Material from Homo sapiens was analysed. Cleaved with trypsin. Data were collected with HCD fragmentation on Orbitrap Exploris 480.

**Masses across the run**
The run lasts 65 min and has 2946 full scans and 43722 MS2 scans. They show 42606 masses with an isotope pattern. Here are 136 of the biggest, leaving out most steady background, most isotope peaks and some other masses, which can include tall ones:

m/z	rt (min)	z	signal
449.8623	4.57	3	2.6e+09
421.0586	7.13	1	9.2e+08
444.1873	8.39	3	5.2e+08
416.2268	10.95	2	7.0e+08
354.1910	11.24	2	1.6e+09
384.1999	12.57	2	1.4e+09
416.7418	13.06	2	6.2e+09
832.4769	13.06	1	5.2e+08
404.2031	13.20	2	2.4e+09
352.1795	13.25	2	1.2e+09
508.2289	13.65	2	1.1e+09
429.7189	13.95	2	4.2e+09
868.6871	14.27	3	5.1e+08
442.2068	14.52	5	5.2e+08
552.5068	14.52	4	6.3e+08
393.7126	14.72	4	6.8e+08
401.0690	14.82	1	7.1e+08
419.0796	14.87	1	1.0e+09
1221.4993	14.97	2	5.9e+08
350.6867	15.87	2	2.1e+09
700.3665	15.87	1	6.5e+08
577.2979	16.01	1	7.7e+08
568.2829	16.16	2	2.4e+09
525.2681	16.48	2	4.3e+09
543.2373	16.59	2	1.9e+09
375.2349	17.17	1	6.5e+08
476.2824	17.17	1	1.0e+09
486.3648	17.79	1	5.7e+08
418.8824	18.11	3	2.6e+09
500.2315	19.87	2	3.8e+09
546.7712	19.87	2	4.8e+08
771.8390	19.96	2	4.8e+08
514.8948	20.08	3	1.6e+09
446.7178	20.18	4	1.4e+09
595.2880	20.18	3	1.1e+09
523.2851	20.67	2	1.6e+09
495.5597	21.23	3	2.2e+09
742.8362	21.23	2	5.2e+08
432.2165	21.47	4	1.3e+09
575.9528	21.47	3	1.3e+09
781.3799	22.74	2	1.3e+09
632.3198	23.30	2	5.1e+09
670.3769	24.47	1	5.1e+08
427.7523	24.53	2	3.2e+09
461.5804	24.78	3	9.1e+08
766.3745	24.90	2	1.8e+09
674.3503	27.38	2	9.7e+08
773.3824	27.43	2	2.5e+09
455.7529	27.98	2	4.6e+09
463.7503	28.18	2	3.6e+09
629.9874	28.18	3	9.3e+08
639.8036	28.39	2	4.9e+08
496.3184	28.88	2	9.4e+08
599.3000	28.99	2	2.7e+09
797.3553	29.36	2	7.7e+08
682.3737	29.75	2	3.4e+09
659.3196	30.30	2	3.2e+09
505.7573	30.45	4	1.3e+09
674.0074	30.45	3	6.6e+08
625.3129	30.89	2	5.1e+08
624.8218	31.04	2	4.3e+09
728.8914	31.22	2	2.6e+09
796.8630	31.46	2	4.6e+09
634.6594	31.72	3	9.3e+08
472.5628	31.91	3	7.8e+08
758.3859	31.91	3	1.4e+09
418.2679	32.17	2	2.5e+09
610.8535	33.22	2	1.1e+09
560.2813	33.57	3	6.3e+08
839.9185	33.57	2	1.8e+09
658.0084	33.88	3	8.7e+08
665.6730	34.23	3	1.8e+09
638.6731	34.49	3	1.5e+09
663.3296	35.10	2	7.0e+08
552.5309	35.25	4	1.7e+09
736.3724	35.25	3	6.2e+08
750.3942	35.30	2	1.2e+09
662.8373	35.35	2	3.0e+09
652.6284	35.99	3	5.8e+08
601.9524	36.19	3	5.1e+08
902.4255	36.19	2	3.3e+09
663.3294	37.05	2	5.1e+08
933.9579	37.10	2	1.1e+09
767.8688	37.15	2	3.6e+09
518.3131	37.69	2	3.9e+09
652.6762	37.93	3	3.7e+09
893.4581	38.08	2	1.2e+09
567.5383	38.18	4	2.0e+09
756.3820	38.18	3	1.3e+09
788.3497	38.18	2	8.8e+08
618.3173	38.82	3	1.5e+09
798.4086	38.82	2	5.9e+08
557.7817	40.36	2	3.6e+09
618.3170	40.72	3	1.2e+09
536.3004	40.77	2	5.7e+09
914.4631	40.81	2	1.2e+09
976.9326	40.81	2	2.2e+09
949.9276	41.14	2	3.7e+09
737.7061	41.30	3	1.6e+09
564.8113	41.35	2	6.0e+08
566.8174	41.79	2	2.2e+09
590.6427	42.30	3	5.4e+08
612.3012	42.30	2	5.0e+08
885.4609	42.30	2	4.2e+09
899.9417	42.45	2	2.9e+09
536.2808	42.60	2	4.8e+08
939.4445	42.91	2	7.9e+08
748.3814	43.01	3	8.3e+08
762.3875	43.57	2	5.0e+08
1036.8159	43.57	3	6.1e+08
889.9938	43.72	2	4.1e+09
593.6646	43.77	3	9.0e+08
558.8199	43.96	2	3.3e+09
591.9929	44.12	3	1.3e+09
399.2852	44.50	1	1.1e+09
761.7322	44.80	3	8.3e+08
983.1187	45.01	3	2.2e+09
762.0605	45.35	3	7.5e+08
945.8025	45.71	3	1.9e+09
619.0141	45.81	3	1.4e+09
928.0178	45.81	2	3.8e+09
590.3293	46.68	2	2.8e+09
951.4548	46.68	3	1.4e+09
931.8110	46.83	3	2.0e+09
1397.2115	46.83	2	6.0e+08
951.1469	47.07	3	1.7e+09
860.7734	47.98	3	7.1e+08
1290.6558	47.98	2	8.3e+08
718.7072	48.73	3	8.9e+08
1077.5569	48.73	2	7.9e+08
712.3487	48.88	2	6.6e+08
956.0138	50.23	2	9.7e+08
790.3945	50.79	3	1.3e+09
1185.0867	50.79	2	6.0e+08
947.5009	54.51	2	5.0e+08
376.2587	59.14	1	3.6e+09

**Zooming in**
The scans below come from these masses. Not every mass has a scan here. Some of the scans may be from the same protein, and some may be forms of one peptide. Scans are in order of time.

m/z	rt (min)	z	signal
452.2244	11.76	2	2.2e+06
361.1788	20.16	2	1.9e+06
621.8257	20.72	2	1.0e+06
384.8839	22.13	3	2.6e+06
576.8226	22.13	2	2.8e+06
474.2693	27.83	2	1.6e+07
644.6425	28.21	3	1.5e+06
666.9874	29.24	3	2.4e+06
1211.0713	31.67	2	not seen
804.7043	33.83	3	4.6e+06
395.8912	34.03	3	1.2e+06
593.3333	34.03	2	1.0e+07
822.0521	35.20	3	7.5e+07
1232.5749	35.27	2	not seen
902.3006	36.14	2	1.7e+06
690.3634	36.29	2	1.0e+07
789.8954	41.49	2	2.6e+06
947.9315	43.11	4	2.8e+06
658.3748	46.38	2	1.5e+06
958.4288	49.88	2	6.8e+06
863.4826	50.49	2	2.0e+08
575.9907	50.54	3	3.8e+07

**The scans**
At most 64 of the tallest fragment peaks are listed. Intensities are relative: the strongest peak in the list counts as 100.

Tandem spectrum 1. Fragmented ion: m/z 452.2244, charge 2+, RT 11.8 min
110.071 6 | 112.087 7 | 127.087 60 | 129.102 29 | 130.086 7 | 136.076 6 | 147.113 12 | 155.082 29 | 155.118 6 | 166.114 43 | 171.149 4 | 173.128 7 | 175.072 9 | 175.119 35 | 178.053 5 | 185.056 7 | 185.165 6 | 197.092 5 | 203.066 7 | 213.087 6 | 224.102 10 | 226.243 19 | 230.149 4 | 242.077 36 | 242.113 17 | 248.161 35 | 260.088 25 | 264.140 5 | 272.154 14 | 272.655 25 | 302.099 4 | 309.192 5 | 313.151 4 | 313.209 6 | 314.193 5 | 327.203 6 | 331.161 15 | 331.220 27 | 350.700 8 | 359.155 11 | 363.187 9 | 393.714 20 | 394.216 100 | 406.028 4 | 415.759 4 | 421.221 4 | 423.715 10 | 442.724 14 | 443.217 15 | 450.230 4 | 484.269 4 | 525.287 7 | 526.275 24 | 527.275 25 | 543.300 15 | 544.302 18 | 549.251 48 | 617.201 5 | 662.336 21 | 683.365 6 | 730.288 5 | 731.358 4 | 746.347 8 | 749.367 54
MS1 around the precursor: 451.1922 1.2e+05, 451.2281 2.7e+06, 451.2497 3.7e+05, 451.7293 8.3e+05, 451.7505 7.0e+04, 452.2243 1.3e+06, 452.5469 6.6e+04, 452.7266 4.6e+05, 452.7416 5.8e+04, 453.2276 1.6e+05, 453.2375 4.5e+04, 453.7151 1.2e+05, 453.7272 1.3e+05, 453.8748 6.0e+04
What each peak is: 147.113 y1 +K, 248.161 y2 +T, 363.187 y3 +D, 549.251 y5 +GE, 662.336 y6 +L, 749.367 y7 +S, 423.715 y8^2 +P, 155.082 b2 +GP, 242.113 b3 +S, 129.102 y1-H2O, 130.086 y1-NH3, 230.149 y2-H2O, 731.358 y7-H2O, 224.102 b3-H2O, 127.087 a2, 443.217 parent-H2O^2, 302.099 internal-GED
Top candidate: GPSLGEDTK, very strong
From: Microtubule-associated protein tau (MAPT, P10636)

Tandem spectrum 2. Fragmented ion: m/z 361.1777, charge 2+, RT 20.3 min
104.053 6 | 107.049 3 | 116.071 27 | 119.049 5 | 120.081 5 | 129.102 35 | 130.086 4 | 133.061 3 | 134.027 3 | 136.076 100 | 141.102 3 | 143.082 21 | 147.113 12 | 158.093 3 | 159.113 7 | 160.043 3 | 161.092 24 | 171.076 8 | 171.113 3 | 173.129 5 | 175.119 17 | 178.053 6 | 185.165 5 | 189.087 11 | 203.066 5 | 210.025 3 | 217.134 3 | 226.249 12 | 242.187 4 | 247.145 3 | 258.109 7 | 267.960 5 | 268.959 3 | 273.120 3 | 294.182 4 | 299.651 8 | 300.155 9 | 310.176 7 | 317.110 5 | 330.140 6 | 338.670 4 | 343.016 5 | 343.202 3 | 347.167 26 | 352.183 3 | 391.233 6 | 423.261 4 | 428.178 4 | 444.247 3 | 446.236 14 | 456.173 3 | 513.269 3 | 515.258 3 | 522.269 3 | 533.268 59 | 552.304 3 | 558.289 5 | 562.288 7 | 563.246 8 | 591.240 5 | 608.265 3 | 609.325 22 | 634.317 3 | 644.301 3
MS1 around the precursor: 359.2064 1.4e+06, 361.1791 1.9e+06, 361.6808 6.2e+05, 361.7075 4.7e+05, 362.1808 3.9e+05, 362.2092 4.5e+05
What each peak is: 175.119 y1 +R, 347.167 y3 +GD, 446.236 y4 +V, 533.268 y5 +S, 634.317 y6 +T, 189.087 b2 +ST, 158.093 y1-NH3, 273.120 y2-NH3, 330.140 y3-NH3, 515.258 y5-H2O, 171.076 b2-H2O, 258.109 b3-H2O, 161.092 a2
Top candidate: STSVGDR, very strong

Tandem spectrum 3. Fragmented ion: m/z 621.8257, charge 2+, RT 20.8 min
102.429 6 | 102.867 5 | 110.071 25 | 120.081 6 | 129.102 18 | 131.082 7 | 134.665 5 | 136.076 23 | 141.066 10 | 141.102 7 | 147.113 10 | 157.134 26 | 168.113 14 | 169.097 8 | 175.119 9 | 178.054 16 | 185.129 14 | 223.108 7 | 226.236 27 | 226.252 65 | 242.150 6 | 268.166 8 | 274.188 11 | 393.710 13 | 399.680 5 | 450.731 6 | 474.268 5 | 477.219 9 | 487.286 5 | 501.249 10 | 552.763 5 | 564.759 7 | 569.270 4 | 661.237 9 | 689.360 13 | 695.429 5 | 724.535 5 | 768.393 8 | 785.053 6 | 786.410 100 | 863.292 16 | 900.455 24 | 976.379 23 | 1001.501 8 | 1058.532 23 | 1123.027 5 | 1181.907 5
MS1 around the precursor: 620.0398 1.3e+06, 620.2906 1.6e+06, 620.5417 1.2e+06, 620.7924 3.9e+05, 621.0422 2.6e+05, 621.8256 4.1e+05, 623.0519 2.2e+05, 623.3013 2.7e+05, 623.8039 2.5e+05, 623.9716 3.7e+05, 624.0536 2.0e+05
What each peak is: 175.119 y1 +R, 274.188 y2 +V, 474.268 y4 +AE, 689.360 y6 +TN, 786.410 y7 +P, 393.710 y7^2, 900.455 y8 +N, 450.731 y8^2, 1001.501 y9 +T, 1058.532 y10 +G, 185.129 b2 +AL, 242.150 b3 +G, 157.134 a2
Top candidate: ALGTNPTNAEVR, very strong
From: Myosin light chain 1/3, skeletal muscle isoform (MYL1, P05976)

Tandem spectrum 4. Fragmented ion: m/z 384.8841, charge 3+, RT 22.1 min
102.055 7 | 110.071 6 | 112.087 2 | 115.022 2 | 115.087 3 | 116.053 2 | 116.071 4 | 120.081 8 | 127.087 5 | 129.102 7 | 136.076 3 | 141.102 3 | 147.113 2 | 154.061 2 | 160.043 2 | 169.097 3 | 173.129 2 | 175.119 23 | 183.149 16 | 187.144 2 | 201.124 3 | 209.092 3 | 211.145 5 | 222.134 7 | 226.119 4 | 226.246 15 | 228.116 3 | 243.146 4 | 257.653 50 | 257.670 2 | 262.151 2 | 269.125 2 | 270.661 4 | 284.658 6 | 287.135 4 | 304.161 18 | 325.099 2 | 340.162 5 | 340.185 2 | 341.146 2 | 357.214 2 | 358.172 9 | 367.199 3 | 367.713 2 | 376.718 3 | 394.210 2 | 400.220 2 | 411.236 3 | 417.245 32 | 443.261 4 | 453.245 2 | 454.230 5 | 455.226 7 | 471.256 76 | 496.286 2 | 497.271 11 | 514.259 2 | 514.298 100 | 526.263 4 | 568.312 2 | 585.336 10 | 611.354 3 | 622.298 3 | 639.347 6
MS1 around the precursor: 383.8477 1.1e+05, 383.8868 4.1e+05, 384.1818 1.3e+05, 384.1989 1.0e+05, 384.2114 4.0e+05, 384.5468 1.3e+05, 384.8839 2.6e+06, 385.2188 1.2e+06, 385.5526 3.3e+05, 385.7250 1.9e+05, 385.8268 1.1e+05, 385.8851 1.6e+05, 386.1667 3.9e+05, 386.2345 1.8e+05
What each peak is: 175.119 y1 +R, 304.161 y2 +E, 417.245 y3 +I, 514.298 y4 +P, 257.653 y4^2, 585.336 y5 +A, 243.146 b2 +NK, 358.172 b3 +D, 471.256 b4 +L, 568.312 b5 +P, 284.658 b5^2, 639.347 b6 +A, 287.135 y2-NH3, 400.220 y3-NH3, 496.286 y4-H2O, 497.271 y4-NH3, 226.119 b2-NH3, 340.162 b3-H2O, 341.146 b3-NH3, 453.245 b4-H2O, 454.230 b4-NH3, 443.261 a4, 611.354 a6, 141.102 internal-PA-CO, 169.097 internal-PA, 183.149 internal-LP-CO, 211.145 internal-LP, 340.185 internal-PIE, 357.214 internal-KDL, 102.055 Imm-E, 112.087 Imm-R-NH3
Top candidate: NKDLPAPIER, very strong

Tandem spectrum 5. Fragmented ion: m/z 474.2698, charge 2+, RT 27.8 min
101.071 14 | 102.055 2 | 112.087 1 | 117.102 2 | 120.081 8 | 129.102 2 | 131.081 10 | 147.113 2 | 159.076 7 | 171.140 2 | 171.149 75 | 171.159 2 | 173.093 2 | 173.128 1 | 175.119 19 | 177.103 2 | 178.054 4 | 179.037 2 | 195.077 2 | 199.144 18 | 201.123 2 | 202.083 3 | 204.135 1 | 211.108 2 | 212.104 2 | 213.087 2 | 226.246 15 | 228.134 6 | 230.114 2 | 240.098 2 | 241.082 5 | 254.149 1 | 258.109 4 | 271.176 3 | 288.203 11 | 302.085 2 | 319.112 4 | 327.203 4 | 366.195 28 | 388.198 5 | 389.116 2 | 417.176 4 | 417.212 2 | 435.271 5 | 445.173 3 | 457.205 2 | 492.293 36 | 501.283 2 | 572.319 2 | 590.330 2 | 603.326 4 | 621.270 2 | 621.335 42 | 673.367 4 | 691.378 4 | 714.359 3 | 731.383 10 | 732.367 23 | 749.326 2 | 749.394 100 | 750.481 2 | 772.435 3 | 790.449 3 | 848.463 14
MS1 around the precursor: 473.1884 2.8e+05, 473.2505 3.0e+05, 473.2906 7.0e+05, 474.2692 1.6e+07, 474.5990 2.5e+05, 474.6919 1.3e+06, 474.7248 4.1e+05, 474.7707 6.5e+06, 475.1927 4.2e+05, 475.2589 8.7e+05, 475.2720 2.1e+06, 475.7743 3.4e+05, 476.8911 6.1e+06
What each peak is: 175.119 y1 +R, 288.203 y2 +L, 435.271 y3 +F, 492.293 y4 +G, 621.335 y5 +E, 749.394 y6 +Q, 848.463 y7 +V, 199.144 b2 +VV, 327.203 b3 +Q, 271.176 y2-NH3, 603.326 y5-H2O, 731.383 y6-H2O, 732.367 y6-NH3, 366.195 y6-H2O^2, 171.149 a2, 228.134 internal-VQ, 230.114 internal-QE-CO, 240.098 internal-QE-H2O, 258.109 internal-QE, 101.071 Imm-Q, 102.055 Imm-E, 112.087 Imm-R-NH3, 120.081 Imm-F
Top candidate: VVQEGFLR, very strong
From: Microtubule-associated protein tau (MAPT, P10636)

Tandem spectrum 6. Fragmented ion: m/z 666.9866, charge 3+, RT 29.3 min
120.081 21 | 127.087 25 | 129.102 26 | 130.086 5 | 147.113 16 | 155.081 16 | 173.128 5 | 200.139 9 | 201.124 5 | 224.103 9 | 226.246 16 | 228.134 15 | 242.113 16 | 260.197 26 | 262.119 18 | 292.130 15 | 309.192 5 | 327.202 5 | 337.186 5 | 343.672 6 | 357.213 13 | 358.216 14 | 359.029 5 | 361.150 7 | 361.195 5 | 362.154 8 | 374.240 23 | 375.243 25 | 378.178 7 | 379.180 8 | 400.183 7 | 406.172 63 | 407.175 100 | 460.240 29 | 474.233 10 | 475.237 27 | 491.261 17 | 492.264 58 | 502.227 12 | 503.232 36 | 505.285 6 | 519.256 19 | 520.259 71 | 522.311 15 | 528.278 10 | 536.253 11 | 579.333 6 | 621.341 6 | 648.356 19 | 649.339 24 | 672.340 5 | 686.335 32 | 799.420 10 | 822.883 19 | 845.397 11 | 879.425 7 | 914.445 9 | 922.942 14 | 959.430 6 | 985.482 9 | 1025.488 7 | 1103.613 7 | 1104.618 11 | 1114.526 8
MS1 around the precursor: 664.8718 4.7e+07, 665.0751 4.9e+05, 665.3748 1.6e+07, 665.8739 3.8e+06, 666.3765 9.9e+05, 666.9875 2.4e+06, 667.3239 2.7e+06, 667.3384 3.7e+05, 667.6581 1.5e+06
Against scan 1, this peptide measures about 1095.50 Da heavier. Shared peaks include that scan's b2, b3 and y1.
What each peak is: 147.113 y1 +K, 460.240 y4 +PSE, 686.335 y6 +PE, 343.672 y6^2, 799.420 y7 +L, 914.445 y8 +D, 985.482 y9 +A, 1114.526 y10 +E, 672.340 y12^2 +TK, 822.883 y15^2 +GED, 879.425 y16^2 +L, 922.942 y17^2 +S, 155.081 b2 +GP, 242.113 b3 +S, 129.102 y1-H2O, 130.086 y1-NH3, 224.103 b3-H2O, 337.186 b4-H2O, 127.087 a2
Top candidate: GPSLGEDTKEADLPEPSEK, very strong
From: Microtubule-associated protein tau (MAPT, P10636)

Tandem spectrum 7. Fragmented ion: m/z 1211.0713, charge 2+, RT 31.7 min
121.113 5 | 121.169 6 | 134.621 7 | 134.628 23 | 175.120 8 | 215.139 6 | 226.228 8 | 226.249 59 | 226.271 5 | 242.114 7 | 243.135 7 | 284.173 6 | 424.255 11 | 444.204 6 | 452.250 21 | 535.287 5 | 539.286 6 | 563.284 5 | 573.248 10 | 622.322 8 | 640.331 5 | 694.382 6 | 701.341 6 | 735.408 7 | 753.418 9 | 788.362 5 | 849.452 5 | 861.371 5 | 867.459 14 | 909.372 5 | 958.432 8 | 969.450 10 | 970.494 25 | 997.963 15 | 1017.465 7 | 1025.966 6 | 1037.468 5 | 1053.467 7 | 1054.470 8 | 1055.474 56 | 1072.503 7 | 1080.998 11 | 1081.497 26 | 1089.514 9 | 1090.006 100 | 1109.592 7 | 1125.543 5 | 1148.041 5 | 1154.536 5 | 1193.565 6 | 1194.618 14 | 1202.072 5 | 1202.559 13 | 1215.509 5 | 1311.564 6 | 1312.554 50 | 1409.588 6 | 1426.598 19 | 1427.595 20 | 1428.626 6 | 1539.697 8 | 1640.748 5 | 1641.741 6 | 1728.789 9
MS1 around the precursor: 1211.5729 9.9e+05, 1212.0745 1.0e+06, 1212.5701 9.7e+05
What each peak is: 284.173 y2 +HK, 444.204 y3 +C(cam), 573.248 y4 +E, 701.341 y5 +K, 861.371 y6 +C(cam), 958.432 y7 +P, 1055.474 y8 +P, 1215.509 y9 +C(cam), 1312.554 y10 +P, 1426.598 y11 +N, 1539.697 y12 +I, 1640.748 y13 +T, 969.450 y16^2 +PIS, 997.963 y17^2 +G, 1090.006 y19^2 +PS, 1154.536 y20^2 +E, 243.135 b2 +LE, 694.382 b7, 1109.592 b11, 1037.468 y8-H2O, 1409.588 y11-NH3, 1080.998 y19-H2O^2, 1081.497 y19-NH3^2, 563.284 b6-H2O, 215.139 a2, 1202.072 parent-H2O^2, 1202.559 parent-NH3^2, 242.114 internal-PSG, 452.250 internal-PSGPI, 539.286 internal-PSGPIS, 1427.595 y11 M+1, 1641.741 y13 M+1
Top candidate: LEPSGPISTINPC(cam)PPC(cam)KEC(cam)HK, very strong

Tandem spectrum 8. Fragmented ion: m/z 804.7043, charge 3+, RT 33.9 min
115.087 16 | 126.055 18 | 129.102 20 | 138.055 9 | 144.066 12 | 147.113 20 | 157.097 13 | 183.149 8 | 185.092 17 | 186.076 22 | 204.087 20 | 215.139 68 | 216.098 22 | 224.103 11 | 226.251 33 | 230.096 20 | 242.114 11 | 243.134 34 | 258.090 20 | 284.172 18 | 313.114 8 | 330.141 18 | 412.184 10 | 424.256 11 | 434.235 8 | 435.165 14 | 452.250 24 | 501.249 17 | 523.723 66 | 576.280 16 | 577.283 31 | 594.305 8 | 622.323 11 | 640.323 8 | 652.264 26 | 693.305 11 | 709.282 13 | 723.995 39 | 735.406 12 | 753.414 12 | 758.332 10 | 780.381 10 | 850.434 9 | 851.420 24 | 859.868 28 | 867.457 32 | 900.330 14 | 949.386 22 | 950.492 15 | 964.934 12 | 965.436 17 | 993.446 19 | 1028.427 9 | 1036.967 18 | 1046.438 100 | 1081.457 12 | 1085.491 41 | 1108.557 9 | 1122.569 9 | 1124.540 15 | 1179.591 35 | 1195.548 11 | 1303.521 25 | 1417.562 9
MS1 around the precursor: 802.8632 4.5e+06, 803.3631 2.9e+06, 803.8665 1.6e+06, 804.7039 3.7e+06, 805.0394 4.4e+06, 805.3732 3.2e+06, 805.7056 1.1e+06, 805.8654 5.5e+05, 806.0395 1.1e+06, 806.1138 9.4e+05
Compared with scan 7, the neutral mass is about 9.04 Da lighter. Shared peaks include that scan's b2 and y2. Moved by the same mass: that scan's y3 to 435.165, y7 to 949.386, y8 to 1046.438, y10 to 1303.521, y11 to 1417.562.
What each peak is: 147.113 y1 +K, 284.172 y2 +H, 435.165 y3 +C(triox), 949.386 y7, 1046.438 y8 +P, 523.723 y8^2, 1303.521 y10 +PC(cam), 652.264 y10^2, 1417.562 y11 +N, 709.282 y11^2, 859.868 y14^2 +STI, 964.934 y16^2 +PI, 993.446 y17^2 +G, 1036.967 y18^2 +S, 1085.491 y19^2 +P, 723.995 y19^3, 243.134 b2 +LE, 129.102 y1-H2O, 1028.427 y8-H2O, 215.139 a2, 157.097 internal-PS-CO, 185.092 internal-PS, 224.103 internal-PSG-H2O, 230.096 internal-PC(cam)-CO, 242.114 internal-PSG, 258.090 internal-PC(cam), 452.250 internal-PSGPI, 965.436 y16^2 M+1
Top candidate: LEPSGPISTINPC(cam)PPC(cam)KEC(triox)HK, strong

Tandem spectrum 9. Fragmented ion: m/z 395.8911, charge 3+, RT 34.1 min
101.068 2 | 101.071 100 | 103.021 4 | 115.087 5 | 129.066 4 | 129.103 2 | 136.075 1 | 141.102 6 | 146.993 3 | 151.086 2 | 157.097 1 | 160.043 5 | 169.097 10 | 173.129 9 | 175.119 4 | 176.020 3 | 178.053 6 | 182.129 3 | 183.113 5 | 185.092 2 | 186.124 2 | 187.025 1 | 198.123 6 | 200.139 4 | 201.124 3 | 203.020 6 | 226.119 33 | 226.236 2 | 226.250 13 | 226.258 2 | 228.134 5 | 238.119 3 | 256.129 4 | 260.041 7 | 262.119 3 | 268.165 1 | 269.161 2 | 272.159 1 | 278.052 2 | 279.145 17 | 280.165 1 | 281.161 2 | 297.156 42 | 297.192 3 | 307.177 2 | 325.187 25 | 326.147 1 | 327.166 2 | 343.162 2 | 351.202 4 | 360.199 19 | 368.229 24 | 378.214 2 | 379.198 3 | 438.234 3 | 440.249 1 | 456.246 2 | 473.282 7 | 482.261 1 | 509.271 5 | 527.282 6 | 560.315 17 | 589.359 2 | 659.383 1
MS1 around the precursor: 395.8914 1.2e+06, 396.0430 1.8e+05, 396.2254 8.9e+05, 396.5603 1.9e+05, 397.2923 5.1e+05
What each peak is: 175.119 y1 +R, 360.199 y3 +GQ, 473.282 y4 +L, 560.315 y5 +S, 659.383 y6 +V, 185.092 b2 +SP, 256.129 b3 +A, 343.162 b4 +S, 456.246 b5 +L, 527.282 b6 +A, 238.119 b3-H2O, 438.234 b5-H2O, 509.271 b6-H2O, 157.097 a2, 228.134 a3, 101.071 Imm-Q
Top candidate: SPASLAVSLGQR, very strong

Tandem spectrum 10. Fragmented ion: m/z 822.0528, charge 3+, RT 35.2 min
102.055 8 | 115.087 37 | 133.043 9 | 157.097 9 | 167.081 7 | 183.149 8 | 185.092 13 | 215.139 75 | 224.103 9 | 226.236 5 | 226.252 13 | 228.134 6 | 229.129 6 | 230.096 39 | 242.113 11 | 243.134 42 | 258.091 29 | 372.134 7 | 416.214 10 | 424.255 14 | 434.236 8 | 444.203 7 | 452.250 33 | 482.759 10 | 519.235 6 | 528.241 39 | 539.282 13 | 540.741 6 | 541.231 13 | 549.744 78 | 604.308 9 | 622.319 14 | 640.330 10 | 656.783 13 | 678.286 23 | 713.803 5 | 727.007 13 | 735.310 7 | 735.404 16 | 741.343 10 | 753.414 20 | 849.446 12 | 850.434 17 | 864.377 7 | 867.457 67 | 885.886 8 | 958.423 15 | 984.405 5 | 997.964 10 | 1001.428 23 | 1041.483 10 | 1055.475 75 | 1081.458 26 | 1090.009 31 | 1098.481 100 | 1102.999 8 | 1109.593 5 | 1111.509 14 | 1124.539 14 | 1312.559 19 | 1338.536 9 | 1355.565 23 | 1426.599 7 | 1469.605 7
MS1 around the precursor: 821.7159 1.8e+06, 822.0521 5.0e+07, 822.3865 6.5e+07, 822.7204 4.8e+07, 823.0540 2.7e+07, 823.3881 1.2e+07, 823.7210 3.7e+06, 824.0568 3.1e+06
What each peak is: 444.203 y3 +C(cam)HK, 1001.428 y7, 1098.481 y8 +P, 549.744 y8^2, 1355.565 y10 +PC(cam), 678.286 y10^2, 1469.605 y11 +N, 735.310 y11^2, 885.886 y14^2 +STI, 1111.509 y19^2, 741.343 y19^3, 243.134 b2 +LE, 1109.593 b11, 984.405 y7-NH3, 1081.458 y8-NH3, 540.741 y8-H2O^2, 541.231 y8-NH3^2, 1338.536 y10-NH3, 1102.999 y19-NH3^2, 215.139 a2, 224.103 internal-PSG-H2O, 242.113 internal-PSG, 372.134 internal-NPC(cam), 416.214 internal-STIN, 452.250 internal-PSGPI, 539.282 internal-PSGPIS, 102.055 Imm-E, 133.043 Imm-C(cam)
Top candidate: LEPSGPISTINPC(cam)PPC(cam)K(carb)EC(cam)HK, very weak

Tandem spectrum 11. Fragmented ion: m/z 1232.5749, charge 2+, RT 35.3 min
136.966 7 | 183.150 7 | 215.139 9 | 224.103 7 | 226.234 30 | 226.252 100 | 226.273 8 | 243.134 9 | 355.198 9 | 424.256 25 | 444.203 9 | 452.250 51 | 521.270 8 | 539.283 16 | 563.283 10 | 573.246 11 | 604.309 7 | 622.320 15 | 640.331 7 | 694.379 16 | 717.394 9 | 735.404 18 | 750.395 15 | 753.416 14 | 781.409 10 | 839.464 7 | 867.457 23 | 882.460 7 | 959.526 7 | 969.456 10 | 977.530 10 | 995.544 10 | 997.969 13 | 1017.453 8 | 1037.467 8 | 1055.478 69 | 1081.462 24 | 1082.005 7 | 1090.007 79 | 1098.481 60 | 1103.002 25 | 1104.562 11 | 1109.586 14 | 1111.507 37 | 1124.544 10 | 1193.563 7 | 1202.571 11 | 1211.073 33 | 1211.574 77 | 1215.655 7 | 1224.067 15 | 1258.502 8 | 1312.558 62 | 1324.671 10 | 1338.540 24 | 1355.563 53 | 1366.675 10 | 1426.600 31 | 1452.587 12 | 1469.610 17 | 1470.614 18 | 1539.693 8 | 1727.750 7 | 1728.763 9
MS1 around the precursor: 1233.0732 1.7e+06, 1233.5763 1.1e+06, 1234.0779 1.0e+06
Against scan 7, the neutral mass is about 43.01 Da heavier. The peaks in common include that scan's b2, b7, b11, y3 and y4. Shifted by that mass, divided by the ion's charge: scan 7's y8 to 1098.481, y9 to 1258.502, y10 to 1355.563, y11 to 1469.610, y19^2 to 1111.507.
What each peak is: 444.203 y3 +C(cam)HK, 573.246 y4 +E, 1098.481 y8, 1258.502 y9 +C(cam), 1355.563 y10 +P, 1469.610 y11 +N, 1111.507 y19^2, 243.134 b2 +LE, 694.379 b7, 781.409 b8 +S, 882.460 b9 +T, 995.544 b10 +I, 1109.586 b11 +N, 1366.675 b13 +PC(cam), 1081.462 y8-NH3, 1338.540 y10-NH3, 1452.587 y11-NH3, 1103.002 y19-NH3^2, 563.283 b6-H2O, 977.530 b10-H2O, 215.139 a2, 753.416 a8, 1224.067 parent-NH3^2, 355.198 internal-SGPI, 452.250 internal-PSGPI, 539.283 internal-PSGPIS, 1470.614 y11 M+1
Top candidate: LEPSGPISTINPC(cam)PPC(cam)K(carb)EC(cam)HK, strong

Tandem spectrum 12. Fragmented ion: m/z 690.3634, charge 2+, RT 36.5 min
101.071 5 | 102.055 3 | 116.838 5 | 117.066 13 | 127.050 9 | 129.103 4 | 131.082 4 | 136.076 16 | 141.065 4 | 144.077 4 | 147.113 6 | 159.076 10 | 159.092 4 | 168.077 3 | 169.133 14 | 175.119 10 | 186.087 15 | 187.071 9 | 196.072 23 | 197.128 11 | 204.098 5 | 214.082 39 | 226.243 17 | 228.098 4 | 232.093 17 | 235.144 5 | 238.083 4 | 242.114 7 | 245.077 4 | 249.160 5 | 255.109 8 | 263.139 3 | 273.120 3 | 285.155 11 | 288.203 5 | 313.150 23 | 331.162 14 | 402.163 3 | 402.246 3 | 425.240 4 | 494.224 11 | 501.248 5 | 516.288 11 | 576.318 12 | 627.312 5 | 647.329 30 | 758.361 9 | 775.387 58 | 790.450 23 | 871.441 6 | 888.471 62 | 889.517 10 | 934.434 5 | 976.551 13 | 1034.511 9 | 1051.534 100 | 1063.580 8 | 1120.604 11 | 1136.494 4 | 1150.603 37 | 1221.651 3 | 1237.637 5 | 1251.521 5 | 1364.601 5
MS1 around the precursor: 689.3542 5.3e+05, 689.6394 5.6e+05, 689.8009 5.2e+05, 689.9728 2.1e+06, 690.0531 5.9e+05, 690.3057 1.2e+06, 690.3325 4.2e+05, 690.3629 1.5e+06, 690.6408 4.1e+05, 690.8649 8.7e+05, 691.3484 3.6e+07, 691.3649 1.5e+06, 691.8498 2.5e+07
What each peak is: 147.113 y1 +K, 576.318 y5, 790.450 y7 +TL, 889.517 y8 +V, 976.551 y9 +S, 1063.580 y10 +S, 1120.604 y11 +G, 1221.651 y12 +T, 159.076 b2 +GT, 129.103 y1-H2O, 141.065 b2-H2O, 242.114 b3-H2O, 131.082 a2
Top candidate: GTTGSSVTLGC(cam)LVK, strong

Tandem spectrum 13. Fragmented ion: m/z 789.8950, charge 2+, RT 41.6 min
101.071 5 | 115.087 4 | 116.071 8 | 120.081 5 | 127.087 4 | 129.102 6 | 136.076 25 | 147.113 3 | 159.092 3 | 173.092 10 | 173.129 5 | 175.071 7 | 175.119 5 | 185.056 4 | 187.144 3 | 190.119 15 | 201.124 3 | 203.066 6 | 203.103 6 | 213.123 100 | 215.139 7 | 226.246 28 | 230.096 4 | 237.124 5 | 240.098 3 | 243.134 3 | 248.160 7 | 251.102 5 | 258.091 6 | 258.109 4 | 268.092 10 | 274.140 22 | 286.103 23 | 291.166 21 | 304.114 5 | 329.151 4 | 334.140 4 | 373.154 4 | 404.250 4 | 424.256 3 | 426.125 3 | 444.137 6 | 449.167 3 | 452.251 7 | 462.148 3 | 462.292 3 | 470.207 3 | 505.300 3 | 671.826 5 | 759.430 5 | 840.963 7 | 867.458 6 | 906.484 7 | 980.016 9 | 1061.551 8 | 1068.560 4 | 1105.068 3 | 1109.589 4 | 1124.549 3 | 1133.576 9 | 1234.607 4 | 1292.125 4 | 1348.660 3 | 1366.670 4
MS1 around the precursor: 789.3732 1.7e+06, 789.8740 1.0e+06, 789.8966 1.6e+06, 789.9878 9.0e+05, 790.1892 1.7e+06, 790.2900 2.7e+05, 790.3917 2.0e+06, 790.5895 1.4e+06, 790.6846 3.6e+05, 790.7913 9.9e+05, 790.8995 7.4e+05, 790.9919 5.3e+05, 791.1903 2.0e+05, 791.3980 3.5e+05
Against scan 7, this peptide measures about 842.35 Da lighter. Shared peaks include scan 7's b2 and b11. Shifted by that mass: scan 7's y8 to 213.123 (y2 here), y9 to 373.154 (y3 here), y10 to 470.207 (y4 here).
What each peak is: 116.071 y1 +P, 213.123 y2 +P, 373.154 y3 +C(cam), 470.207 y4 +P, 243.134 b2 +LE, 1109.589 b11, 1366.670 b13 +PC(cam), 1348.660 b13-H2O, 215.139 a2, 452.251 internal-PSGPI
Top candidate: LEPSGPISTINPC(cam)PP, moderate

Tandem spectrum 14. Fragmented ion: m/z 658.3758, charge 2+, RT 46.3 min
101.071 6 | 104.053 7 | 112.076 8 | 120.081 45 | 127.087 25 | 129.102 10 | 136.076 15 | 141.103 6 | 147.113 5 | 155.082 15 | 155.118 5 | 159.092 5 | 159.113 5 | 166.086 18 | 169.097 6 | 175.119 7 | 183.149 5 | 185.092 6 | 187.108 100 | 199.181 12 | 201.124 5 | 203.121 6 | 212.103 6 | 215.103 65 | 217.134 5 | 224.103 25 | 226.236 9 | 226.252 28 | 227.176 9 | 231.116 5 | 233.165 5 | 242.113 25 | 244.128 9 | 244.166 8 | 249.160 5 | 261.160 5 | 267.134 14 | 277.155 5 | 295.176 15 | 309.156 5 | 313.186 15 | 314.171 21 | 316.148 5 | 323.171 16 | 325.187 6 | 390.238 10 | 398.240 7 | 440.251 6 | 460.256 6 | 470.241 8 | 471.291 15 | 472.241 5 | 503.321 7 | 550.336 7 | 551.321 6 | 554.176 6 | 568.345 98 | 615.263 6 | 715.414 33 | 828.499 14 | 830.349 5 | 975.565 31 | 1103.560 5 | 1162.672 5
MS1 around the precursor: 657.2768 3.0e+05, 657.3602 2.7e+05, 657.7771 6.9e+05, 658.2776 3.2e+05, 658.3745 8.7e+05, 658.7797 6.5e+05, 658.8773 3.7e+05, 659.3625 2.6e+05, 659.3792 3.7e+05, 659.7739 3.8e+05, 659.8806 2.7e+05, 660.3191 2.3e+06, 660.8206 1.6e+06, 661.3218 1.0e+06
What each peak is: 147.113 y1 +K, 471.291 y4 +PNI, 568.345 y5 +P, 715.414 y6 +F, 828.499 y7 +I, 975.565 y8 +F, 155.082 b2 +GP, 242.113 b3 +S, 129.102 y1-H2O, 551.321 y5-NH3, 224.103 b3-H2O, 323.171 b4-H2O, 470.241 b5-H2O, 127.087 a2, 309.156 internal-PPN, 325.187 internal-PNI, 120.081 Imm-F
Top candidate: GPSVFIFPPNIK, very strong

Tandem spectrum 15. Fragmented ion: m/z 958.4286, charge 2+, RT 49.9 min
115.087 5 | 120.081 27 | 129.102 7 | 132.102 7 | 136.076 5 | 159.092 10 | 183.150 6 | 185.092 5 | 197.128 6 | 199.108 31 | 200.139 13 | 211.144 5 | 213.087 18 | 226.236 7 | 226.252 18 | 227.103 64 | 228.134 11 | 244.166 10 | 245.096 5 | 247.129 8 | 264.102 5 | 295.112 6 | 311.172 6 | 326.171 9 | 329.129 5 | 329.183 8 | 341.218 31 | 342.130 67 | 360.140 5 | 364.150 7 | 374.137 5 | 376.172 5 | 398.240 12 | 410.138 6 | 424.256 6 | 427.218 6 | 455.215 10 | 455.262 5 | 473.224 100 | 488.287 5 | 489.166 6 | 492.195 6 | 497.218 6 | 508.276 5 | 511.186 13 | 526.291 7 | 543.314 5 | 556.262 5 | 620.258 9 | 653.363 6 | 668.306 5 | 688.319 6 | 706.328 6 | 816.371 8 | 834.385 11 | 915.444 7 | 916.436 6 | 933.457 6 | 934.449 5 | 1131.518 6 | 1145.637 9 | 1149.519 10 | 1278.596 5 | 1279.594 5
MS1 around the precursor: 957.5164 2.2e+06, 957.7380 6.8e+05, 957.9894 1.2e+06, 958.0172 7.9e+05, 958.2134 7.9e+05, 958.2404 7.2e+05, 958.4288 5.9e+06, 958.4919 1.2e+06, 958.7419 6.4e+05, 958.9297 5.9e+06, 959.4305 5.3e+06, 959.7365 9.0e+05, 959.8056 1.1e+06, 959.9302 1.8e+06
What each peak is: 132.102 y1 +I, 247.129 y2 +D, 376.172 y3 +E, 473.224 y4 +P, 620.258 y5 +M(ox), 228.134 b2 +QV, 329.183 b3 +T, 543.314 b5 +LT, 834.385 b7 +C(cam)M, 933.457 b8 +V, 1149.519 b10 +TD, 455.215 y4-H2O, 556.262 y5-CH4SO, 311.172 b3-H2O, 424.256 b4-H2O, 526.291 b5-NH3, 816.371 b7-H2O, 915.444 b8-H2O, 1131.518 b10-H2O, 1278.596 b11-H2O, 200.139 a2, 342.130 internal-PED, 364.150 internal-TDF, 374.137 internal-M(ox)PE, 410.138 internal-DFM(ox), 489.166 internal-M(ox)PED, 492.195 internal-TC(cam)MV, 511.186 internal-TDFM(ox), 120.081 Imm-F, 1279.594 b11-H2O M+1
Top candidate: QVTLTC(cam)MVTDFM(ox)PEDI, very strong

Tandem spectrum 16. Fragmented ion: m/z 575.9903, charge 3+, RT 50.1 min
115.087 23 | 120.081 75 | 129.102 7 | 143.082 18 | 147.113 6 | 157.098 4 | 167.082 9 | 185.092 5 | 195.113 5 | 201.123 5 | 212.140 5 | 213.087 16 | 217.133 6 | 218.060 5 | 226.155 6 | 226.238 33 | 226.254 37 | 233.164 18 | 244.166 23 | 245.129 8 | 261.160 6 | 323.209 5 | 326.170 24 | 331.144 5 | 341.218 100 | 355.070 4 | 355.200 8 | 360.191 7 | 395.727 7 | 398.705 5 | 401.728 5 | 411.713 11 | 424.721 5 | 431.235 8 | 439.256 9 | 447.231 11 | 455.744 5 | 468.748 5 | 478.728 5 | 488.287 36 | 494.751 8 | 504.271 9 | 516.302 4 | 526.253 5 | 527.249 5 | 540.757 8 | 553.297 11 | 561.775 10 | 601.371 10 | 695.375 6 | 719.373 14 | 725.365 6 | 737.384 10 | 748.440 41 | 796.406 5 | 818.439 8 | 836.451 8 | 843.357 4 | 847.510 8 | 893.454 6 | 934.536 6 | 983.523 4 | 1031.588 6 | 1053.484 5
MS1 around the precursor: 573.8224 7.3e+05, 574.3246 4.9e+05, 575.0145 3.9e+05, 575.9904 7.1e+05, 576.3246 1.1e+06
What each peak is: 147.113 y1 +K, 244.166 y2 +P, 341.218 y3 +P, 488.287 y4 +F, 601.371 y5 +I, 748.440 y6 +F, 847.510 y7 +V, 934.536 y8 +S, 1031.588 y9 +P, 516.302 y9^2, 143.082 b2 +AA, 695.375 b8, 129.102 y1-H2O, 226.155 y2-H2O, 323.209 y3-H2O, 115.087 a2, 212.140 a3, 157.098 internal-PS-CO, 167.082 internal-PS-H2O, 185.092 internal-PS, 195.113 internal-PP, 213.087 internal-PD, 217.133 internal-FP-CO, 233.164 internal-FI-CO, 245.129 internal-FP, 261.160 internal-FI, 326.170 internal-PDL, 439.256 internal-PDLL, 553.297 internal-PDLLGG, 120.081 Imm-F
Top candidate: AAPDLLGGPSVFIFPPK, very strong

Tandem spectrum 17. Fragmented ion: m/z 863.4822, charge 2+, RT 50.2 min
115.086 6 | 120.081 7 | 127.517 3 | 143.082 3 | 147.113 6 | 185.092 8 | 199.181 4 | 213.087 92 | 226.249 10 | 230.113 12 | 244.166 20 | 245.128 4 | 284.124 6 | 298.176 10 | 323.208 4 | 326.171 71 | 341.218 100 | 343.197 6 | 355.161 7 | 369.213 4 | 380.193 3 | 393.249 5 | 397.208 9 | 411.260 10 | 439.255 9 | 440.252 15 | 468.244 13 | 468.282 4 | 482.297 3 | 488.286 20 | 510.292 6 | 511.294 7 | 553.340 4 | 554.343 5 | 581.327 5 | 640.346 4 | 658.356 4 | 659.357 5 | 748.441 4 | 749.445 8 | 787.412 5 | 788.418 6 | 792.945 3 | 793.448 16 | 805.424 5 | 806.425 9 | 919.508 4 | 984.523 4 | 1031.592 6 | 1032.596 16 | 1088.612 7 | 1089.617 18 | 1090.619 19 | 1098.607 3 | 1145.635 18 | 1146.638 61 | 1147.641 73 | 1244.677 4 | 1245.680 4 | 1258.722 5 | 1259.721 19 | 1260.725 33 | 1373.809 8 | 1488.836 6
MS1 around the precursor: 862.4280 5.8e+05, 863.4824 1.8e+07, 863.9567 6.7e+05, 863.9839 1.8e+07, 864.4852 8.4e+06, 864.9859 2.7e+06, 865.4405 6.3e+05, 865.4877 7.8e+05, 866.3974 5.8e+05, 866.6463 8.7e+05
Same neutral mass as scan 16, at another charge and at about the same time. The peaks in common include scan 16's b2, y1, y2, y3, y4, y6 and y9.
What each peak is: 147.113 y1 +K, 244.166 y2 +P, 341.218 y3 +P, 488.286 y4 +F, 748.441 y6 +FI, 1031.592 y9 +PSV, 1088.612 y10 +G, 1145.635 y11 +G, 1258.722 y12 +L, 143.082 b2 +AA, 355.161 b4 +PD, 468.244 b5 +L, 581.327 b6 +L, 323.208 y3-H2O, 115.086 a2, 440.252 a5, 284.124 internal-APD, 326.171 internal-PDL, 397.208 internal-APDL, 439.255 internal-PDLL, 120.081 Imm-F
Top candidate: AAPDLLGGPSVFIFPPK, very strong

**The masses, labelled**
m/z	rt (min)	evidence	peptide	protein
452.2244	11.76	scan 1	GPSLGEDTK	MAPT
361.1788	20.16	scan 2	STSVGDR	-
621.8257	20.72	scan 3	ALGTNPTNAEVR	MYL1
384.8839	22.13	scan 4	NKDLPAPIER	-
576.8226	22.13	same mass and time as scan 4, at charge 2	NKDLPAPIER	-
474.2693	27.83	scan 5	VVQEGFLR	MAPT
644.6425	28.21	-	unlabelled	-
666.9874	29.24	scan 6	GPSLGEDTKEADLPEPSEK	MAPT
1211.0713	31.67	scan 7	LEPSGPISTINPC(cam)PPC(cam)KEC(cam)HK	-
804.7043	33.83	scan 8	LEPSGPISTINPC(cam)PPC(cam)KEC(triox)HK	-
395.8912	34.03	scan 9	SPASLAVSLGQR	-
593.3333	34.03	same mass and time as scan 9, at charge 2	SPASLAVSLGQR	-
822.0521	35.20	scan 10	LEPSGPISTINPC(cam)PPC(cam)K(carb)EC(cam)HK (only a guess)	-
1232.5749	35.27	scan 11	LEPSGPISTINPC(cam)PPC(cam)K(carb)EC(cam)HK	-
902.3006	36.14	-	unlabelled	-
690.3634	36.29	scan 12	GTTGSSVTLGC(cam)LVK	-
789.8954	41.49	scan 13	LEPSGPISTINPC(cam)PP (uncertain)	-
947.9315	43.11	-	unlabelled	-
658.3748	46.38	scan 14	GPSVFIFPPNIK	-
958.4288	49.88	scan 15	QVTLTC(cam)MVTDFM(ox)PEDI	-
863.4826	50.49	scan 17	AAPDLLGGPSVFIFPPK	-
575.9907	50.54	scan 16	AAPDLLGGPSVFIFPPK	-

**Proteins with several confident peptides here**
- Scans 1, 5 and 6: 3 peptides of Microtubule-associated protein tau (MAPT, P10636). These scans cover residues 131-138 and 339-357 of its 758 residues.